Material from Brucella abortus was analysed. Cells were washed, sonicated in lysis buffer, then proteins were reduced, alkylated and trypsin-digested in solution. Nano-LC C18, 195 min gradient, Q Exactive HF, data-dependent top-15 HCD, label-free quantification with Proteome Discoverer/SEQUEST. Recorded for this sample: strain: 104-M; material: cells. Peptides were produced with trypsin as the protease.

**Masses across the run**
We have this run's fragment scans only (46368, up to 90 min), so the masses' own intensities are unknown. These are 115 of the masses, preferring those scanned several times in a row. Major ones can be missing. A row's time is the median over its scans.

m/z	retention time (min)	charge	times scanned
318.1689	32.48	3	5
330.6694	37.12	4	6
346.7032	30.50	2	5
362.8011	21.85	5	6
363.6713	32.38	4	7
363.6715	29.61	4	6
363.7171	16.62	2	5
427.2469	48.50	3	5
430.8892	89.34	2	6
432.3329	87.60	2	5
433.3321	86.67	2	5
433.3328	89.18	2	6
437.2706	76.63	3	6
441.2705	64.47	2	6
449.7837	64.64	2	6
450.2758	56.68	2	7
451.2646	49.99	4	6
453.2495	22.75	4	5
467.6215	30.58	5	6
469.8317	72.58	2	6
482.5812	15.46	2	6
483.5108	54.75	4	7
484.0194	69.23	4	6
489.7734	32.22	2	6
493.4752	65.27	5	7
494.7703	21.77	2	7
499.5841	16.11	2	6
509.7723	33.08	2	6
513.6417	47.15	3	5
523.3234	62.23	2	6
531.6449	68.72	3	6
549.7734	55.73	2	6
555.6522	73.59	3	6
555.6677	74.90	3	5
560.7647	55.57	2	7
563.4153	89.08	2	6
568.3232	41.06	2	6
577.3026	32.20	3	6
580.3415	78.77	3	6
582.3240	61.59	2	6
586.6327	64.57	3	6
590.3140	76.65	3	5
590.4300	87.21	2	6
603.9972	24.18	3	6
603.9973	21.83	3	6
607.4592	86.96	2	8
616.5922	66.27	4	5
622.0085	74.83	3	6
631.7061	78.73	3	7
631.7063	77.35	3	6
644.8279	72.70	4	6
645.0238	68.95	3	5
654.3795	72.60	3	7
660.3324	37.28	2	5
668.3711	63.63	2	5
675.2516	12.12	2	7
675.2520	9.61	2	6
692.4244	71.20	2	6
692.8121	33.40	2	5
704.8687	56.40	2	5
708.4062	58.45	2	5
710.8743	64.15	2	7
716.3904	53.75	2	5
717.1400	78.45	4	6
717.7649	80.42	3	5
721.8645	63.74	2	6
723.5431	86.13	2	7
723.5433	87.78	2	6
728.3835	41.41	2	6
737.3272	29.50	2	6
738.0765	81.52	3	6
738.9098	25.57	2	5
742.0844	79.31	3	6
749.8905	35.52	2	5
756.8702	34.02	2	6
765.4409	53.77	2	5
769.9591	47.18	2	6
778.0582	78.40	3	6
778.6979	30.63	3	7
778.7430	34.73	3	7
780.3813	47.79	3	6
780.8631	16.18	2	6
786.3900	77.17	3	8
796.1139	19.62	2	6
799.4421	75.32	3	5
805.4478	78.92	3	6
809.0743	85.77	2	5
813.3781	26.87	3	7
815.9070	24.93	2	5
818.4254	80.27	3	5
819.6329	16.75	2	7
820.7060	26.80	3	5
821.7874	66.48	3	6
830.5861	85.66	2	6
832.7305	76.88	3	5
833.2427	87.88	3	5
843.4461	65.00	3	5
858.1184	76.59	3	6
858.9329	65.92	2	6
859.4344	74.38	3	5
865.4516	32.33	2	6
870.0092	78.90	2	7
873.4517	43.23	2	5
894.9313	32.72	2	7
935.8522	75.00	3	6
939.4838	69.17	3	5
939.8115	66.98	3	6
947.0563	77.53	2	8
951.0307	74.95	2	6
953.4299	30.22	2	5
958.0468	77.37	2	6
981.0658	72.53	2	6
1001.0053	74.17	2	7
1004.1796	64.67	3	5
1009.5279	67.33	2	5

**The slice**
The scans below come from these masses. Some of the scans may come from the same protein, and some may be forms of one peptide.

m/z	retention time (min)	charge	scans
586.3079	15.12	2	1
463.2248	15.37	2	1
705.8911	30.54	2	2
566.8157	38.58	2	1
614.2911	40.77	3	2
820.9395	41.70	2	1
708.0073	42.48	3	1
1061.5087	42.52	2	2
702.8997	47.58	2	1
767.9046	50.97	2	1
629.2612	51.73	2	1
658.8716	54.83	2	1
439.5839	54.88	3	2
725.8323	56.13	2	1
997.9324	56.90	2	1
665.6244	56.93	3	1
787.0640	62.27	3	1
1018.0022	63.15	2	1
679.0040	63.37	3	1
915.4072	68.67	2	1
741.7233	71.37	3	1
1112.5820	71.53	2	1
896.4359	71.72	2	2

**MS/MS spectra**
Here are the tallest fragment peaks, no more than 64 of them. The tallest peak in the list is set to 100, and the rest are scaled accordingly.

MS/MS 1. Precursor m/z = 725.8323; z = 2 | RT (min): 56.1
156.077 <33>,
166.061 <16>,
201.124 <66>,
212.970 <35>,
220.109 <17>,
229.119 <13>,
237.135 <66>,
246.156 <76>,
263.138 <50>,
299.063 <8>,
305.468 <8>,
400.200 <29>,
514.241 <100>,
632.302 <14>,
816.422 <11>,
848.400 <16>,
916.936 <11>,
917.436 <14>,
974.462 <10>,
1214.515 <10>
Call: no peptide assigned

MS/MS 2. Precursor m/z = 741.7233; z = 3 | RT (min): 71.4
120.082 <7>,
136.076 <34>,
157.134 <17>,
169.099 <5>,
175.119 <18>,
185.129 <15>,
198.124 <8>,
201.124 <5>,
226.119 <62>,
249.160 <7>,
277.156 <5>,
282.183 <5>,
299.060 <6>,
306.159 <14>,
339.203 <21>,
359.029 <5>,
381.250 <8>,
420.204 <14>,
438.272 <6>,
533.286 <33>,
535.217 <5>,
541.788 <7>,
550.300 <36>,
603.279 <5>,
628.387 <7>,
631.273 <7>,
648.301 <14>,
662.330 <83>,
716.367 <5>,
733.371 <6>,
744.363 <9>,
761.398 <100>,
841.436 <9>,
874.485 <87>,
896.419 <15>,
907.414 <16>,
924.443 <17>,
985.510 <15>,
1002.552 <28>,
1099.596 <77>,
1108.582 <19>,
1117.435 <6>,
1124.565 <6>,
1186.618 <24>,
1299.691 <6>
Call: LAEGNYLYLSPQLVEINMR (0.99)
What each peak is: 761.398 is y6 | 874.485 is y7 | 662.330 is y5 | 1099.596 is y9 | 226.119 is internal PQ | 550.300 is y9^2+ | 136.076 is imm Y | 533.286 is y4 | 1002.552 is y8 | 1186.618 is y10 | 339.203 is internal PQL | 175.119 is y1 | 157.134 is a2 | 924.443 is b8 | 907.414 is b8-NH3 | 185.129 is b2 | 985.510 is y8-NH3 | 420.204 is y3 | 648.301 is b6 | 306.159 is y2 | 744.363 is b7-NH3 | 198.124 is internal PQ-CO | 541.788 is y9-NH3^2+ | 249.160 is internal YL-CO | 631.273 is b6-NH3 | 1124.565 is b10 | 438.272 is internal PQLV | 201.124 is internal LS | 277.156 is internal YL

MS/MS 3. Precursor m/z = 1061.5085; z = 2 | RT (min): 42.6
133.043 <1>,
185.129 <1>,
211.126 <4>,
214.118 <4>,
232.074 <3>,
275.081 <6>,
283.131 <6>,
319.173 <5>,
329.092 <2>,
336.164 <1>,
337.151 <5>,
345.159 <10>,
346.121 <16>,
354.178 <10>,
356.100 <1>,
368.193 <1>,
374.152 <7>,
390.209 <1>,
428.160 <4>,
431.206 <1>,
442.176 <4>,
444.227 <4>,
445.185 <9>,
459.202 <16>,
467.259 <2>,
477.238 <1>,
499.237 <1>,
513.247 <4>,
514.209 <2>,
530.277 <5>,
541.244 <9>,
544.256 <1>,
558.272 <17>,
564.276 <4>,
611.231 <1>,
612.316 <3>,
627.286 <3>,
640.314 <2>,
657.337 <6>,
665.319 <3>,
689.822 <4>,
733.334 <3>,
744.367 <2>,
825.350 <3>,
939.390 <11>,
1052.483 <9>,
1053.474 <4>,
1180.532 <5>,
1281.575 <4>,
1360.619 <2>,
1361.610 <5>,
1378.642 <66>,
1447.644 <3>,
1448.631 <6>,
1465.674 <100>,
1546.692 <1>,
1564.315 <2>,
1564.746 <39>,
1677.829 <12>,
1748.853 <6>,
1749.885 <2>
Call: VNC(+57.02)ALVSPTQLNC(+57.02)TSSAGSR (0.99)
What each peak is: 1465.674 is y14 | 1378.642 is y13 | 1564.746 is y15 | 558.272 is b5 | 459.202 is internal NC(+57.02)AL | 1677.829 is y16 | 939.390 is y9 | 345.159 is internal C(+57.02)AL | 445.185 is b4 | 541.244 is b5-NH3 | 1052.483 is y10 | 374.152 is b3 | 275.081 is internal NC(+57.02) | 1448.631 is y14-NH3 | 657.337 is b6 | 1748.853 is y17 | 530.277 is a5 | 1180.532 is y11 | 1361.610 is y13-NH3 | 319.173 is y3 | 428.160 is b4-NH3 | 444.227 is internal C(+57.02)ALV | 214.118 is b2 | 564.276 is y6 | 689.822 is y13^2+ | 1281.575 is y12 | 665.319 is y7 | 825.350 is y8 | 1447.644 is y14-H2O | 232.074 is internal C(+57.02)A | 733.334 is y14^2+ | 640.314 is b6-NH3 | 1360.619 is y13-H2O | 744.367 is b7 | 477.238 is y5 | 390.209 is y4 | 133.043 is imm C(cam) | 185.129 is internal AL

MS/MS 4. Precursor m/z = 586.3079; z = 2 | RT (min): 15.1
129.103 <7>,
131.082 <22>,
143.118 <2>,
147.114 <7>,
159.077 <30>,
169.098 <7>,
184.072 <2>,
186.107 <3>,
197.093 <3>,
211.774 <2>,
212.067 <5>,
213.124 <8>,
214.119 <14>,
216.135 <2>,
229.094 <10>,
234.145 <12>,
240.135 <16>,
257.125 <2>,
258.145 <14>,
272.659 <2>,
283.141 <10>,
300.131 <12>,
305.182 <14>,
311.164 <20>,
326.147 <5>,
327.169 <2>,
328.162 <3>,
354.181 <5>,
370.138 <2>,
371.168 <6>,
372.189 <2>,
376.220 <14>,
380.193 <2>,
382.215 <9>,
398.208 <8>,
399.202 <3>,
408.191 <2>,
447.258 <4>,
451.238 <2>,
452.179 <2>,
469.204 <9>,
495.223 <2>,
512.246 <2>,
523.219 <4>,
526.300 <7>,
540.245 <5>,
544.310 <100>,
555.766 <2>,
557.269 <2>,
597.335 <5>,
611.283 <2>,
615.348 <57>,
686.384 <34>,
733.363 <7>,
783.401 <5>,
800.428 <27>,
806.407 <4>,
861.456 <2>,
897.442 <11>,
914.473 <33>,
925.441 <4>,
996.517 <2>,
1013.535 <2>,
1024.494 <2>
Call: SAVNNAAPAAASK (0.99)
What each peak is: 544.310 is y6 | 615.348 is y7 | 686.384 is y8 | 914.473 is y10 | 159.077 is b2 | 800.428 is y9 | 131.082 is a2 | 240.135 is b3-H2O | 376.220 is y4 | 258.145 is b3 | 214.119 is internal VN | 305.182 is y3 | 300.131 is internal NNA | 234.145 is y2 | 897.442 is y10-NH3 | 229.094 is internal NN | 469.204 is b5-NH3 | 398.208 is internal PAAAS | 169.098 is internal AP | 526.300 is y6-H2O | 147.114 is y1 | 129.103 is y1-H2O | 371.168 is internal NNAA | 783.401 is y9-NH3 | 540.245 is b6-NH3 | 354.181 is b4-H2O | 597.335 is y7-H2O | 447.258 is y5 | 328.162 is internal VNN | 399.202 is internal AVNN | 372.189 is b4 | 996.517 is y11-NH3 | 216.135 is y2-H2O | 272.659 is y6^2+ | 611.283 is b7-NH3 | 1013.535 is y11 | 257.125 is internal NAA | 557.269 is b6

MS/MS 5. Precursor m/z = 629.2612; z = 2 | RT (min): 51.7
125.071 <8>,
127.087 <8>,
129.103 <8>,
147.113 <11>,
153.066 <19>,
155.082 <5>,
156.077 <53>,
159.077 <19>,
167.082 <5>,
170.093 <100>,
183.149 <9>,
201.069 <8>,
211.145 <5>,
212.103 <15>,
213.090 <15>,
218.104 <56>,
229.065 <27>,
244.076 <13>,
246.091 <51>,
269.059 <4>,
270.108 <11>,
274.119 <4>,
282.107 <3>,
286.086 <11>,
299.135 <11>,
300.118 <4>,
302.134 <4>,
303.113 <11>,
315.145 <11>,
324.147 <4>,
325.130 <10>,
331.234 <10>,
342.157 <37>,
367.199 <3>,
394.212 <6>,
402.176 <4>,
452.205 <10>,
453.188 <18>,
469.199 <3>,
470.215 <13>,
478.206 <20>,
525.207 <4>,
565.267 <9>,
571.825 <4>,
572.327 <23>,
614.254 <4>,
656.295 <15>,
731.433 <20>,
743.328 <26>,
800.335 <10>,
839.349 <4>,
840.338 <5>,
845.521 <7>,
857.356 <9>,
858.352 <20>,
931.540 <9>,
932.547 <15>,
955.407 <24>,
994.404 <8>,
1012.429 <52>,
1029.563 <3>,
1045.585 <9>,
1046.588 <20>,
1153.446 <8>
Call: NMGPDSWQWH (0.99)
What each peak is: 156.077 is y1 | 1012.429 is y8 | 246.091 is b2 | 342.157 is y2 | 229.065 is b2-NH3 | 743.328 is y5 | 955.407 is y7 | 858.352 is y6 | 478.206 is y7^2+ | 453.188 is y3-NH3 | 656.295 is y4 | 470.215 is y3 | 303.113 is b3 | 315.145 is internal WQ | 286.086 is b3-NH3 | 270.108 is internal GPD | 800.335 is internal PDSWQW | 452.205 is y3-H2O | 127.087 is internal GP-CO | 840.338 is y6-H2O | 155.082 is internal GP | 300.118 is internal PDS | 614.254 is internal PDSWQ | 402.176 is internal SWQ | 324.147 is y2-H2O | 274.119 is internal SW | 469.199 is y7-H2O^2+ | 282.107 is internal PDS-H2O

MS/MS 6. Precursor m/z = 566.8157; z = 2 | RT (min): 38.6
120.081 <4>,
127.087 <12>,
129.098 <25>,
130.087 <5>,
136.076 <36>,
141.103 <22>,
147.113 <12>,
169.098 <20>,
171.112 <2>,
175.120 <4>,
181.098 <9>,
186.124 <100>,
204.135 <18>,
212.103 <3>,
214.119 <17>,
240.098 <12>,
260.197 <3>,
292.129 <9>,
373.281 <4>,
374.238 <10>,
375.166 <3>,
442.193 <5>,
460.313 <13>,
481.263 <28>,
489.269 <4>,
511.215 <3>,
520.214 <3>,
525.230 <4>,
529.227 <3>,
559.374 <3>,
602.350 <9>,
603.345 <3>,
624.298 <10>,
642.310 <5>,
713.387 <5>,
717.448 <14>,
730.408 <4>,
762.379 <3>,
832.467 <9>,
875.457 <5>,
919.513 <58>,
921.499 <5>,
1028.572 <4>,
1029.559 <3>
Call: NVSDGTVSIIK (0.99)
What each peak is: 186.124 is a2 | 919.513 is y9 | 214.119 is b2 | 717.448 is y7 | 460.313 is y4 | 147.113 is y1 | 832.467 is y8 | 130.087 is y1-NH3 | 373.281 is y3 | 559.374 is y5 | 260.197 is y2

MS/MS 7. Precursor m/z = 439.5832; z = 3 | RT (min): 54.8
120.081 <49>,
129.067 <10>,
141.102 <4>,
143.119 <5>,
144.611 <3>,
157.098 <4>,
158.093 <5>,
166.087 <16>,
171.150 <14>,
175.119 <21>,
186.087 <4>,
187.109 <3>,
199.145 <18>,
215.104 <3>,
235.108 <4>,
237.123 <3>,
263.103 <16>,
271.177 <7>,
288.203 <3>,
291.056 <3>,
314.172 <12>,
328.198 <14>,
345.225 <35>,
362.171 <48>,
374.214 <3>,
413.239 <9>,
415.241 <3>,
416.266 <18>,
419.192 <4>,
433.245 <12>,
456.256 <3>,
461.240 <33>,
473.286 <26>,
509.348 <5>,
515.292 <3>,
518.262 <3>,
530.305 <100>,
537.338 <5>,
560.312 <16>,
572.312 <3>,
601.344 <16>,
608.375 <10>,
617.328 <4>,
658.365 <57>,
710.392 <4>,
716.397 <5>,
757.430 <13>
Call: FDVVVVGAGGAGLR (0.99)
What each peak is: 530.305 is y6 | 658.365 is y8 | 120.081 is imm F | 362.171 is b3 | 345.225 is y3 | 461.240 is b4 | 473.286 is y5 | 175.119 is y1 | 416.266 is y4 | 199.145 is internal VV | 601.344 is y7 | 560.312 is b5 | 263.103 is b2 | 171.150 is internal VV-CO | 328.198 is y3-NH3 | 757.430 is y9 | 314.172 is internal DVV | 433.245 is a4 | 129.067 is internal GA | 413.239 is internal DVVV | 271.177 is y2-NH3 | 716.397 is b7 | 158.093 is y1-NH3 | 186.087 is internal GAG | 157.098 is internal VG | 235.108 is a2 | 187.109 is internal DV-CO | 215.104 is internal DV | 456.256 is y5-NH3 | 288.203 is y2

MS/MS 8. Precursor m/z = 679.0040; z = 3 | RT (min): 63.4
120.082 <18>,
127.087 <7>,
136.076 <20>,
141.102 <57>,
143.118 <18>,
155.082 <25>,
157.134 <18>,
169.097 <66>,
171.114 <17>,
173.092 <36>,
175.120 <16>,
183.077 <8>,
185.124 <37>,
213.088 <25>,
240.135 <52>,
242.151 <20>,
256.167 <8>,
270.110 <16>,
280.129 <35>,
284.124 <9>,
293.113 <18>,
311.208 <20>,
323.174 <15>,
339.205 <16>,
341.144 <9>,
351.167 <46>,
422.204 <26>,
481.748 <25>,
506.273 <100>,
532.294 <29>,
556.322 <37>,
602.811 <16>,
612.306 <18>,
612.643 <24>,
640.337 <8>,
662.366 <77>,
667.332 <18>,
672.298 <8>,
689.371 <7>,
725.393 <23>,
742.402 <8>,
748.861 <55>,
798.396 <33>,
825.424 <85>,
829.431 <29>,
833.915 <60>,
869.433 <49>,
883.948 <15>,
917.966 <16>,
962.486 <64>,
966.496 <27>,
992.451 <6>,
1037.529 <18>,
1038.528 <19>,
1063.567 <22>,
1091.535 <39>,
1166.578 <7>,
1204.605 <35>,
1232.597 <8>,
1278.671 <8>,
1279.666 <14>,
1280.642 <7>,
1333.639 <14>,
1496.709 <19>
Call: EAPAAVYELEHYGVPFSR (0.99)
What each peak is: 506.273 is y4 | 825.424 is y7 | 662.366 is y6 | 169.097 is internal AP | 962.486 is y8 | 833.915 is y14^2+ | 141.102 is internal AP-CO | 748.861 is y12^2+ | 240.135 is internal APA | 869.433 is y15^2+ | 351.167 is b4-H2O | 1091.535 is y9 | 173.092 is a2 | 280.129 is b3-H2O | 1204.605 is y10 | 798.396 is y13^2+ | 422.204 is b5-H2O | 481.748 is y8^2+ | 612.643 is y16^3+ iso1 | 136.076 is imm Y | 242.151 is internal AAV | 1496.709 is y12 | 612.306 is y16^3+ | 293.113 is internal YE | 120.082 is imm F | 667.332 is y11^2+ | 175.120 is y1 | 339.205 is internal PAAV | 602.811 is y10^2+ | 917.966 is y16^2+ | 323.174 is y6-NH3^2+ | 1333.639 is y11 | 183.077 is b2-H2O
Another precursor seems to contribute: IGPDAMAVLQAHSWPGNLR, 3+, precursor 678.35. Ions: 171.114 is b2 | 556.322 is y5 | 742.402 is y6 | 829.431 is y7 | 966.496 is y8 | 1037.529 is y9 | 1278.671 is y11

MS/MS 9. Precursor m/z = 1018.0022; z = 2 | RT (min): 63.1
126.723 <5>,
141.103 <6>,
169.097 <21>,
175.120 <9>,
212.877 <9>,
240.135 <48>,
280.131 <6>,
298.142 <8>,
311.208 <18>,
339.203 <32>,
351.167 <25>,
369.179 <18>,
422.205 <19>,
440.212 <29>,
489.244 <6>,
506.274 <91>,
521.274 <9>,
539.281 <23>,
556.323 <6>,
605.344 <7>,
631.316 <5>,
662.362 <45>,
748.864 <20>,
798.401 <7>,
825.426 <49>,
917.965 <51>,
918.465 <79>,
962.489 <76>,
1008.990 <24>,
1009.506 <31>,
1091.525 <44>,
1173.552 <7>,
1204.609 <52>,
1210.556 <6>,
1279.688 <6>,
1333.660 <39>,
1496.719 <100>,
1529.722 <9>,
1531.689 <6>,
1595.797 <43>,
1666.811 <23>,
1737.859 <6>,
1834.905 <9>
The same neutral mass as scan 8, in a different charge state and at about the same time. The peaks in common include that scan's y8, y9, y10, y11, y12, y12^2+, y13^2+ and y16^2+.
Call: EAPAAVYELEHYGVPFSR (0.99)
What each peak is: 1496.719 is y12 | 506.274 is y4 | 918.465 is y16^2+ iso1 | 962.489 is y8 | 1204.609 is y10 | 917.965 is y16^2+ | 825.426 is y7 | 240.135 is internal APA | 662.362 is y6 | 1091.525 is y9 | 1595.797 is y13 | 1333.660 is y11 | 339.203 is internal PAAV | 1009.506 is precursor-NH3^2+ | 440.212 is b5 | 351.167 is b4-H2O | 1008.990 is precursor-H2O^2+ | 1666.811 is y14 | 539.281 is b6 | 169.097 is internal AP | 748.864 is y12^2+ | 422.205 is b5-H2O | 369.179 is b4 | 1529.722 is b14 | 1834.905 is y16 | 521.274 is b6-H2O | 175.120 is y1 | 298.142 is b3 | 605.344 is y5 | 798.401 is y13^2+ | 280.131 is b3-H2O | 1737.859 is y15 | 141.103 is internal AP-CO | 489.244 is y4-NH3 | 1210.556 is b11

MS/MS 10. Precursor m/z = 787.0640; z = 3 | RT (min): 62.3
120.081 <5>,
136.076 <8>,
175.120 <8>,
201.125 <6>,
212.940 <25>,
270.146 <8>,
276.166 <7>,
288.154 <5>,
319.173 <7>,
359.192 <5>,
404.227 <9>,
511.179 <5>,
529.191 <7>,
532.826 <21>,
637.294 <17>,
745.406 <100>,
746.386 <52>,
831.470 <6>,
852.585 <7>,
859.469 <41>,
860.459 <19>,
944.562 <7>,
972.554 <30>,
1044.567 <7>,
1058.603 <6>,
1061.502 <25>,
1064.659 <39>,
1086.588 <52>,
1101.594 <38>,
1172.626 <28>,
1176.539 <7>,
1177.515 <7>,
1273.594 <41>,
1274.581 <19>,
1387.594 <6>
Call: DRPLTYLLNPDSNDPMLQTR (0.99)
What each peak is: 745.406 is y6 | 746.386 is b6 | 1086.588 is b9 | 1273.594 is y11 | 859.469 is b7 | 972.554 is b8 | 1061.502 is y9 | 637.294 is y11^2+ | 404.227 is y3 | 136.076 is imm Y | 175.120 is y1 | 529.191 is internal PDSND | 944.562 is a8 | 1176.539 is y10 | 276.166 is y2 | 1058.603 is a9 | 831.470 is a7

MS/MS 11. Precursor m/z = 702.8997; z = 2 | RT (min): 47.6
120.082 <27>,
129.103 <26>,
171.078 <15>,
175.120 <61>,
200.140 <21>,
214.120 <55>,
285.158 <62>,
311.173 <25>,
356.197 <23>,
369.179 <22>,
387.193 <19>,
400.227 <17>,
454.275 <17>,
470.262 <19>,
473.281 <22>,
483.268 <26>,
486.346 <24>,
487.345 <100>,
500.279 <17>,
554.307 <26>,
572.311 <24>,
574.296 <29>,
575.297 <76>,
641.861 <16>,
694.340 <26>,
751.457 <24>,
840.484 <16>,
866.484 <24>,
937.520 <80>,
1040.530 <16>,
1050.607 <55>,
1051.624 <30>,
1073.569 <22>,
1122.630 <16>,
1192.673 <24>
Call: none found

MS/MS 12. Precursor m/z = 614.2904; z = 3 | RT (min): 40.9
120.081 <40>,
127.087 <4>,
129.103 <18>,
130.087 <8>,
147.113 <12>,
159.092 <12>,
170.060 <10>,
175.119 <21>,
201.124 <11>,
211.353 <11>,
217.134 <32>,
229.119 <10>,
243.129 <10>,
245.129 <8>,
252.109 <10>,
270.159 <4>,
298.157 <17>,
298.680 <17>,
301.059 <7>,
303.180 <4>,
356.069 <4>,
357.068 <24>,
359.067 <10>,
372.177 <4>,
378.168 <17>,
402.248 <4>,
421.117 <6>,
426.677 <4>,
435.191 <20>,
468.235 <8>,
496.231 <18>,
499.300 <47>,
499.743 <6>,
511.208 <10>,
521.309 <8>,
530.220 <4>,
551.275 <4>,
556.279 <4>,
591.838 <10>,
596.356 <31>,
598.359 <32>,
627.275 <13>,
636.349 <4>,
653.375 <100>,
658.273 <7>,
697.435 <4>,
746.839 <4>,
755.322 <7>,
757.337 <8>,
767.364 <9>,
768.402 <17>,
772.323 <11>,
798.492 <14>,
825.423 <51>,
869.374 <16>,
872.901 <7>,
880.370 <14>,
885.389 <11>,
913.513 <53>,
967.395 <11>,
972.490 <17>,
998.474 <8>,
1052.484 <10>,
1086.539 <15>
Call: PFGGHMQNFGDGPPVQR (0.99)
What each peak is: 653.375 is y6 | 825.423 is y8 | 499.300 is y4 | 120.081 is imm F | 217.134 is a2 | 596.356 is y5 | 175.119 is y1 | 435.191 is b8^2+ | 496.231 is b5 | 298.680 is y5^2+ | 972.490 is y9 | 378.168 is b7^2+ | 768.402 is y7 | 869.374 is b8 | 1086.539 is y10 | 627.275 is b6 | 252.109 is internal GGH | 511.208 is internal HMQN | 468.235 is a5 | 245.129 is b2 | 402.248 is y3 | 636.349 is y6-NH3 | 303.180 is y2 | 426.677 is b8-NH3^2+

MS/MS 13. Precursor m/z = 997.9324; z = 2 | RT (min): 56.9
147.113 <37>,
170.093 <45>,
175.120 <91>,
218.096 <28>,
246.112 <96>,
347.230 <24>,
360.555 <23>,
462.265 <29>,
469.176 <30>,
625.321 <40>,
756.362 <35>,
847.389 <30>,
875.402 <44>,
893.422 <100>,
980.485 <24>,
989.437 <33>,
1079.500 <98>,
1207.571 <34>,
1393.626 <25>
Against scan 5, this peptide measures about 737.34 Da heavier. Moved by the same mass: that scan's y1 to 893.422 (y7 here), y2 to 1079.500 (y8 here), y3 to 1207.571 (y9 here), y4 to 1393.626 (y10 here).
Call: NMGPDSWQWHMYDTVK (0.99)
What each peak is: 893.422 is y7 | 1079.500 is y8 | 875.402 is y14^2+ | 625.321 is y5 | 147.113 is y1 | 756.362 is y6 | 1207.571 is y9 | 462.265 is y4 | 218.096 is a2 | 1393.626 is y10 | 347.230 is y3

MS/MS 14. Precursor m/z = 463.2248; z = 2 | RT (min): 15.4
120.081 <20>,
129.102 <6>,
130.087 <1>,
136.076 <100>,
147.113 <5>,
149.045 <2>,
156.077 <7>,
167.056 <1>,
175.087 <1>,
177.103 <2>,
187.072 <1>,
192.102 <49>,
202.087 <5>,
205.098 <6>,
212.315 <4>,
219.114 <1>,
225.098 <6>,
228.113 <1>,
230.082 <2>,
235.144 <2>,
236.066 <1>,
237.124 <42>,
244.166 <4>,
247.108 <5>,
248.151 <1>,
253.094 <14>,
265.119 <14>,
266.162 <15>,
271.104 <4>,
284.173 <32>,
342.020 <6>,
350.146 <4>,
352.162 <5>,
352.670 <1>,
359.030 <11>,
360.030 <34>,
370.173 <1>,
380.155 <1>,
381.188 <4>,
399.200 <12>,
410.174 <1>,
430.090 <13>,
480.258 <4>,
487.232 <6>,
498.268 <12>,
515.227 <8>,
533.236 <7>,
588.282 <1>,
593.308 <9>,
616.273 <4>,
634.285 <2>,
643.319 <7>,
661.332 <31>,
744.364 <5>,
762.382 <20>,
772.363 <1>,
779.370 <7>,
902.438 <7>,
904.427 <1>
Call: YTYVDHK (0.99)
What each peak is: 136.076 is imm Y | 237.124 is a2 | 284.173 is y2 | 661.332 is y5 | 762.382 is y6 | 266.162 is y2-H2O | 253.094 is internal DH | 265.119 is b2 | 498.268 is y4 | 399.200 is y3 | 515.227 is internal YVDH | 643.319 is y5-H2O | 129.102 is y1-H2O | 225.098 is internal DH-CO | 744.364 is y6-H2O | 147.113 is y1 | 352.162 is internal VDH | 247.108 is b2-H2O | 480.258 is y4-H2O | 381.188 is y3-H2O | 410.174 is b3-H2O | 130.087 is y1-NH3

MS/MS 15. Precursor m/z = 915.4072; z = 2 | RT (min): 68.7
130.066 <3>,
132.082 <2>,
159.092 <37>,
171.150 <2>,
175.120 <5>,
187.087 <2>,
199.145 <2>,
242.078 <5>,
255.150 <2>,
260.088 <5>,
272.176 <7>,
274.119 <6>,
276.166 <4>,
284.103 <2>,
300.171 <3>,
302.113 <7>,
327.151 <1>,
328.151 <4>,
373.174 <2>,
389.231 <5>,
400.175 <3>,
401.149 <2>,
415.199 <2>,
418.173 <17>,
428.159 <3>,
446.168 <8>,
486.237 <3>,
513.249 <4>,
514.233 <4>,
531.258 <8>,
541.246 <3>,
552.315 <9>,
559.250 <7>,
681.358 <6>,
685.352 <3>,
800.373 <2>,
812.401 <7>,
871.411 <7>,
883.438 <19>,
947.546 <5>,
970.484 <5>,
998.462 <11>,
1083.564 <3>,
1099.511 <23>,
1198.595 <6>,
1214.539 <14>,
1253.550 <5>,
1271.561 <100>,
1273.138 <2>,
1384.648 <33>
Call: GSDWLGDTDAMEYLTR (0.99)
What each peak is: 1271.561 is y11 | 159.092 is imm W | 1384.648 is y12 | 1099.511 is y9 | 883.438 is y7 | 418.173 is a4 | 1214.539 is y10 | 998.462 is y8 | 552.315 is y4 | 531.258 is a5 | 446.168 is b4 | 302.113 is internal DW | 812.401 is y6 | 559.250 is b5 | 272.176 is internal WL-CO | 681.358 is y5 | 274.119 is internal DW-CO | 1253.550 is y11-H2O | 175.120 is y1 | 260.088 is b3 | 242.078 is b3-H2O | 276.166 is y2 | 300.171 is internal WL | 428.159 is b4-H2O | 541.246 is b5-H2O | 415.199 is internal DWL
Another precursor seems to contribute: ENTTWDLVADMEHIR, 2+, precursor 915.43. Ions: 800.373 is y6 | 871.411 is y7 | 970.484 is y8 | 1083.564 is y9 | 1198.595 is y10

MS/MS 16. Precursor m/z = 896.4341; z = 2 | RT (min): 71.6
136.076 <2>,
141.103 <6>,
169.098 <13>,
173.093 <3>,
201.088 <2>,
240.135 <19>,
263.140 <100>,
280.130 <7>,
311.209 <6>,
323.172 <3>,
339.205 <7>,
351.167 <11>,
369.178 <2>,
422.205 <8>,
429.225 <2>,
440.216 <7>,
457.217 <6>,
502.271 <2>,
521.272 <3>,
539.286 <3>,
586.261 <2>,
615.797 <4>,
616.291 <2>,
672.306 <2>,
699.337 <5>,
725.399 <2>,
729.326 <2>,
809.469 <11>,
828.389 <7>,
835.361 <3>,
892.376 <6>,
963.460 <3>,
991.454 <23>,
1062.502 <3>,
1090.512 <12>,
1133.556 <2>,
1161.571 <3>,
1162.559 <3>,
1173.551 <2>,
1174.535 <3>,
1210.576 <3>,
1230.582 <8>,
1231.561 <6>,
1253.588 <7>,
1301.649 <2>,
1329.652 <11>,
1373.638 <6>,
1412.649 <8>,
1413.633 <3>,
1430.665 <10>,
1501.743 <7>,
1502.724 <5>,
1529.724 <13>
Compared with scan 9, the neutral mass is about 243.14 Da lighter. The peaks in common include scan 9's b4, b5, b6, b11 and b14. Moved by the same mass: scan 9's y4 to 263.140 (y2 here), y11 to 1090.512 (y9 here), y12 to 1253.588 (y10 here).
Call: EAPAAVYELEHYGVPF (0.99)
What each peak is: 263.140 is y2 | 240.135 is internal APA | 169.098 is internal AP | 1529.724 is b14 | 1090.512 is y9 | 351.167 is b4-H2O | 1430.665 is b13 | 1412.649 is b13-H2O | 422.205 is b5-H2O | 1501.743 is a14 | 440.216 is b5 | 339.205 is internal PAAV | 1253.588 is y10 | 280.130 is b3-H2O | 457.217 is internal HYGV | 1373.638 is b12 | 141.103 is internal AP-CO | 539.286 is b6 | 1210.576 is b11 | 521.272 is b6-H2O | 173.093 is a2 | 502.271 is internal PAAVY | 136.076 is imm Y | 369.178 is b4 | 201.088 is b2

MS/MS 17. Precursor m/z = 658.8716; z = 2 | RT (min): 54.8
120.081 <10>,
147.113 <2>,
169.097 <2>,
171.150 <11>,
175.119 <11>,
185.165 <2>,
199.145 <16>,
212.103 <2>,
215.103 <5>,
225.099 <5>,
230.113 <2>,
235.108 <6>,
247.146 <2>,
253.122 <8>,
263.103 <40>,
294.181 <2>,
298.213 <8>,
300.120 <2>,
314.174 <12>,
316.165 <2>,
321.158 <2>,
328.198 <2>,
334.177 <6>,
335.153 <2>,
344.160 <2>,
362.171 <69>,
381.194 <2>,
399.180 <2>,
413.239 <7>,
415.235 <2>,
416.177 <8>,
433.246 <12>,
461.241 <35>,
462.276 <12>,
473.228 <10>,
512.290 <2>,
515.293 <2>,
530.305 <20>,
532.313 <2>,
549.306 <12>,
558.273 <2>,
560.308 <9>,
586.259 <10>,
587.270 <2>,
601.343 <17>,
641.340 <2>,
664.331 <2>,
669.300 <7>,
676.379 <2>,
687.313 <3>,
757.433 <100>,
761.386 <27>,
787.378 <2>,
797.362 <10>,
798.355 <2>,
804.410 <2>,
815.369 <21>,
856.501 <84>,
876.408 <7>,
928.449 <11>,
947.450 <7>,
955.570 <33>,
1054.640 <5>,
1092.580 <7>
Same neutral mass as scan 7, in a different charge state and at about the same time. Recurring here: that scan's b2, b3, b4, b5, y1, y6, y7 and y9.
Call: FDVVVVGAGGAGLR (0.99)
What each peak is: 757.433 is y9 | 856.501 is y10 | 362.171 is b3 | 263.103 is b2 | 461.241 is b4 | 955.570 is y11 | 530.305 is y6 | 601.343 is y7 | 199.145 is internal VV | 433.246 is a4 | 314.174 is internal DVV | 171.150 is internal VV-CO | 175.119 is y1 | 120.081 is imm F | 560.308 is b5 | 298.213 is internal VVV | 413.239 is internal DVVV | 235.108 is a2 | 334.177 is a3 | 1054.640 is y12 | 215.103 is internal DV | 641.340 is y8-NH3 | 344.160 is b3-H2O | 328.198 is y3-NH3 | 532.313 is a5
Another precursor seems to contribute: DHYGITQIVADPDSPAFK, 3+, precursor 658.66. Ions: 147.113 is y1 | 294.181 is y2 | 549.306 is y5 | 586.259 is b5 | 664.331 is y6 | 687.313 is b6 | 761.386 is y7 | 815.369 is b7 | 876.408 is y8 | 928.449 is b8 | 947.450 is y9

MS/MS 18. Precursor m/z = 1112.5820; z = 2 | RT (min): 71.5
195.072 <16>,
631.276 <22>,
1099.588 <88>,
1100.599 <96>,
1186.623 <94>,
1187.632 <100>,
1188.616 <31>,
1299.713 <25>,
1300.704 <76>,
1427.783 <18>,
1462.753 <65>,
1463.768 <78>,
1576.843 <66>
Call: LAEGNYLYLSPQLVEINMR selected as M+1 (0.60)
What each peak is: 1187.632 is y10 iso1 | 1100.599 is y9 iso1 | 1186.623 is y10 | 1099.588 is y9 | 1463.768 is b13 iso1 | 1462.753 is b13 | 1299.713 is y11 | 631.276 is b6-NH3

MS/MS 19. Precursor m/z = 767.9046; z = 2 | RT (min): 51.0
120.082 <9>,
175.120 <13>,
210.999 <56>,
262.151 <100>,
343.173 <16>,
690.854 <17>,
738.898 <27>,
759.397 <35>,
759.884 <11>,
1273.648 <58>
Call: RADGSIGGLFIADSR (0.60)
What each peak is: 262.151 is y2 | 1273.648 is b13 | 759.397 is precursor-NH3^2+ | 343.173 is b3 | 175.120 is y1 | 120.082 is imm F

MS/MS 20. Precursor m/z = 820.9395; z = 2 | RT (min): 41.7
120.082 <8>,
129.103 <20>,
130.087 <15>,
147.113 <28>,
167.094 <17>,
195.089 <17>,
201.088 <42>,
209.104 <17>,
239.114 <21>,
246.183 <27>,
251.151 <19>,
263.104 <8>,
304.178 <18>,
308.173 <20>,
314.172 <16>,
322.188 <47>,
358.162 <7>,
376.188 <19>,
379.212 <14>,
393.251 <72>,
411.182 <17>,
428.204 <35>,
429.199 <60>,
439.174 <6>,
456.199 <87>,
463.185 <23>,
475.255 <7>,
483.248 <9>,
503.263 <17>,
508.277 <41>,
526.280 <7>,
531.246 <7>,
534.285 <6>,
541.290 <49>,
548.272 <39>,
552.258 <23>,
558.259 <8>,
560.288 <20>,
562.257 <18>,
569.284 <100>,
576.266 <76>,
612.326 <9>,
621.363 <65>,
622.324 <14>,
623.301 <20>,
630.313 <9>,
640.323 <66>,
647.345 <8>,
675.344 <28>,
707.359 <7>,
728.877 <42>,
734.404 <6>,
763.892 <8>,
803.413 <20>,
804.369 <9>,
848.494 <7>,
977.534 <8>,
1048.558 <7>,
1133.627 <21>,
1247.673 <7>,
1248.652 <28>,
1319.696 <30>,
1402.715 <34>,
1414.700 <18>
Call: not identified

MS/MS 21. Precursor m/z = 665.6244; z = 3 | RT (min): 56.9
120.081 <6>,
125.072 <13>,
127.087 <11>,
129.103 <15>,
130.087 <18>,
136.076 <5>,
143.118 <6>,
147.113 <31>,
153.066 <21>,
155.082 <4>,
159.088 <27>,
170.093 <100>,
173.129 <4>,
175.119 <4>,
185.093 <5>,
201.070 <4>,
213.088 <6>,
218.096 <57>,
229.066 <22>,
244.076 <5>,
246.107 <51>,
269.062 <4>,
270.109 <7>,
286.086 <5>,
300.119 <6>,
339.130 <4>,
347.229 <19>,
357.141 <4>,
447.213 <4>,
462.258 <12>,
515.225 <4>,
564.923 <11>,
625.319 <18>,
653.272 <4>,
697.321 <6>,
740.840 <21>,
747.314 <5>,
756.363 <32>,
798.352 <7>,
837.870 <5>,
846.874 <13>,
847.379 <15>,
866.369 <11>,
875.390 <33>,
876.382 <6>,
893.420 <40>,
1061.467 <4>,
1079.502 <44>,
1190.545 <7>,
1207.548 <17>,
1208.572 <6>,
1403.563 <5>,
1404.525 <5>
Same neutral mass as scan 13, in a different charge state and at about the same time. Recurring here: that scan's y3, y4, y5, y6, y7, y8, y9 and y14^2+.
Call: NMGPDSWQWHMYDTVK (0.99)
What each peak is: 218.096 is a2 | 1079.502 is y8 | 893.420 is y7 | 875.390 is y14^2+ | 756.363 is y6 | 147.113 is y1 | 229.066 is b2-NH3 | 740.840 is y11^2+ | 347.229 is y3 | 625.319 is y5 | 130.087 is y1-NH3 | 1207.548 is y9 | 129.103 is y1-H2O | 847.379 is y13^2+ iso1 | 846.874 is y13^2+ | 462.258 is y4 | 564.923 is y13^3+ | 127.087 is internal GP-CO | 798.352 is y12^2+ | 1190.545 is y9-NH3 | 270.109 is internal GPD | 876.382 is y7-NH3 | 213.088 is internal PD | 697.321 is y10^2+ | 300.119 is internal PDS | 136.076 is imm Y | 837.870 is y13-H2O^2+ | 185.093 is internal PD-CO | 286.086 is b3-NH3 | 155.082 is internal GP | 447.213 is y7^2+ | 357.141 is internal GPDS

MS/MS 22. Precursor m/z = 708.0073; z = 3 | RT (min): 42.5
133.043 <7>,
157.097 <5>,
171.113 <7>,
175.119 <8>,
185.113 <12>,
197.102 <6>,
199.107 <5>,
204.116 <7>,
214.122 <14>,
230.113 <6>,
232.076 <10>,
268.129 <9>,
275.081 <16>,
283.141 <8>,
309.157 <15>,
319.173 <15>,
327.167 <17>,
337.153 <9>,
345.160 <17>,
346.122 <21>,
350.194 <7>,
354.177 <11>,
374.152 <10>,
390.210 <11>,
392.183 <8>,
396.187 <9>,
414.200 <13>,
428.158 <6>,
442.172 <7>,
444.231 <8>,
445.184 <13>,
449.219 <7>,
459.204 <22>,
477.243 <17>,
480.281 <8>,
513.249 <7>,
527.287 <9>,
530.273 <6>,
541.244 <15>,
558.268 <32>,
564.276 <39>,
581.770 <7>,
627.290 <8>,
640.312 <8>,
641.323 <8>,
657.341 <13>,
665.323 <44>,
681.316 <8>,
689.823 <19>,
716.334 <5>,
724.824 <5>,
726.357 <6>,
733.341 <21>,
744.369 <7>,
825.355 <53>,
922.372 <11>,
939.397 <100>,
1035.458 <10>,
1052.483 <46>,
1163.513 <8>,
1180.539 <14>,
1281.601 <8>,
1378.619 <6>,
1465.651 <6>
Same neutral mass as scan 3, at another charge and at about the same time. The peaks in common include that scan's y7, y8, y9, y10, y11, y12, y13^2+ and y14^2+.
Call: VNC(+57.02)ALVSPTQLNC(+57.02)TSSAGSR (0.99)
What each peak is: 939.397 is y9 | 825.355 is y8 | 1052.483 is y10 | 665.323 is y7 | 564.276 is y6 | 558.268 is b5 | 459.204 is internal NC(+57.02)AL | 733.341 is y14^2+ | 689.823 is y13^2+ | 345.160 is internal C(+57.02)AL | 327.167 is internal PTQ | 477.243 is y5 | 275.081 is internal NC(+57.02) | 319.173 is y3 | 309.157 is internal PTQ-H2O | 541.244 is b5-NH3 | 1180.539 is y11 | 214.122 is b2 | 657.341 is b6 | 414.200 is internal SPTQ | 445.184 is b4 | 922.372 is y9-NH3 | 390.210 is y4 | 1035.458 is y10-NH3 | 374.152 is b3 | 232.076 is internal C(+57.02)A | 1163.513 is y11-NH3 | 640.312 is b6-NH3 | 1281.601 is y12 | 175.119 is y1 | 444.231 is internal C(+57.02)ALV | 681.316 is y13-NH3^2+ | 171.113 is internal PT-CO | 744.369 is b7 | 581.770 is y11-H2O^2+ | 133.043 is imm C(cam) | 230.113 is internal TQ | 428.158 is b4-NH3 | 726.357 is b7-H2O | 530.273 is a5 | 199.107 is internal PT | 724.824 is y14-NH3^2+

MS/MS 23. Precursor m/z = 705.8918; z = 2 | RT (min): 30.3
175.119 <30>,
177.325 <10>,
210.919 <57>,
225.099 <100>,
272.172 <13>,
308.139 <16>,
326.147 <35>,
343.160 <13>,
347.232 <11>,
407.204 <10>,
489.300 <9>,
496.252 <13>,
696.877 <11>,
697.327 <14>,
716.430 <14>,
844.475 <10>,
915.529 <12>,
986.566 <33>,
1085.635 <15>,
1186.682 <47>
Call: SHTVAAQGGIAASLK (0.99)
What each peak is: 225.099 is b2 | 1186.682 is y13 | 326.147 is b3 | 986.566 is y11 | 308.139 is b3-H2O | 1085.635 is y12 | 716.430 is y8 | 496.252 is b5 | 915.529 is y10 | 347.232 is y3 | 407.204 is b4-H2O | 489.300 is y5

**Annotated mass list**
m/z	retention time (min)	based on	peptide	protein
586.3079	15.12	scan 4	SAVNNAAPAAASK	sdhA
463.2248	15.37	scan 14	YTYVDHK	sdhA
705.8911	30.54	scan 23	SHTVAAQGGIAASLK	sdhA
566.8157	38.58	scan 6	NVSDGTVSIIK	Hypothetical membrane protein (Q57E53)
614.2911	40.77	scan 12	PFGGHMQNFGDGPPVQR	sdhA
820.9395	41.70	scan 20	unassigned	-
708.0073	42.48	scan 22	VNC(+57.02)ALVSPTQLNC(+57.02)TSSAGSR	omp10
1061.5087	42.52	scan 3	VNC(+57.02)ALVSPTQLNC(+57.02)TSSAGSR	omp10
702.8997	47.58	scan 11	unassigned	-
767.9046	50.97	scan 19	RADGSIGGLFIADSR (uncertain)	Hypothetical membrane protein (Q57E53), if the peptide is right
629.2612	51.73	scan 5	NMGPDSWQWH	sdhA
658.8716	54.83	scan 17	FDVVVVGAGGAGLR	sdhA
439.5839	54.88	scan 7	FDVVVVGAGGAGLR	sdhA
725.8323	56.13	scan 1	unassigned	-
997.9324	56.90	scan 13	NMGPDSWQWHMYDTVK	sdhA
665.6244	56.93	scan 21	NMGPDSWQWHMYDTVK	sdhA
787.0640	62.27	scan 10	DRPLTYLLNPDSNDPMLQTR	Hypothetical membrane protein (Q57E53)
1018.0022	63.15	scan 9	EAPAAVYELEHYGVPFSR	sdhA
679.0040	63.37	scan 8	EAPAAVYELEHYGVPFSR	sdhA
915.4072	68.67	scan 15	GSDWLGDTDAMEYLTR	sdhA
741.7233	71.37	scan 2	LAEGNYLYLSPQLVEINMR	omp10
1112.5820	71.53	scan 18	LAEGNYLYLSPQLVEINMR selected as M+1 (uncertain)	omp10, if the peptide is right
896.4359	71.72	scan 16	EAPAAVYELEHYGVPF	sdhA

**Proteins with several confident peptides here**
- Scans 2, 3 and 22: 2 peptides of Outer membrane lipoprotein omp10 (omp10, P0A3P0). These scans cover residues 70-88 and 98-117 of its 126 residues. Scan 18 may belong here too.
- Scans 4, 5, 7, 8, 9, 12, 13, 14, 15, 16, 17, 21 and 23: 10 peptides of Succinate dehydrogenase flavoprotein subunit (sdhA, Q57AZ4). These scans cover residues 3-36, 59-123 and 133-149 of its 613 residues.
- Scans 6 and 10: 2 peptides of Hypothetical membrane protein (BruAb1_0706, Q57E53). These scans cover residues 214-224 and 248-267 of its 402 residues. Scan 19 may belong here too.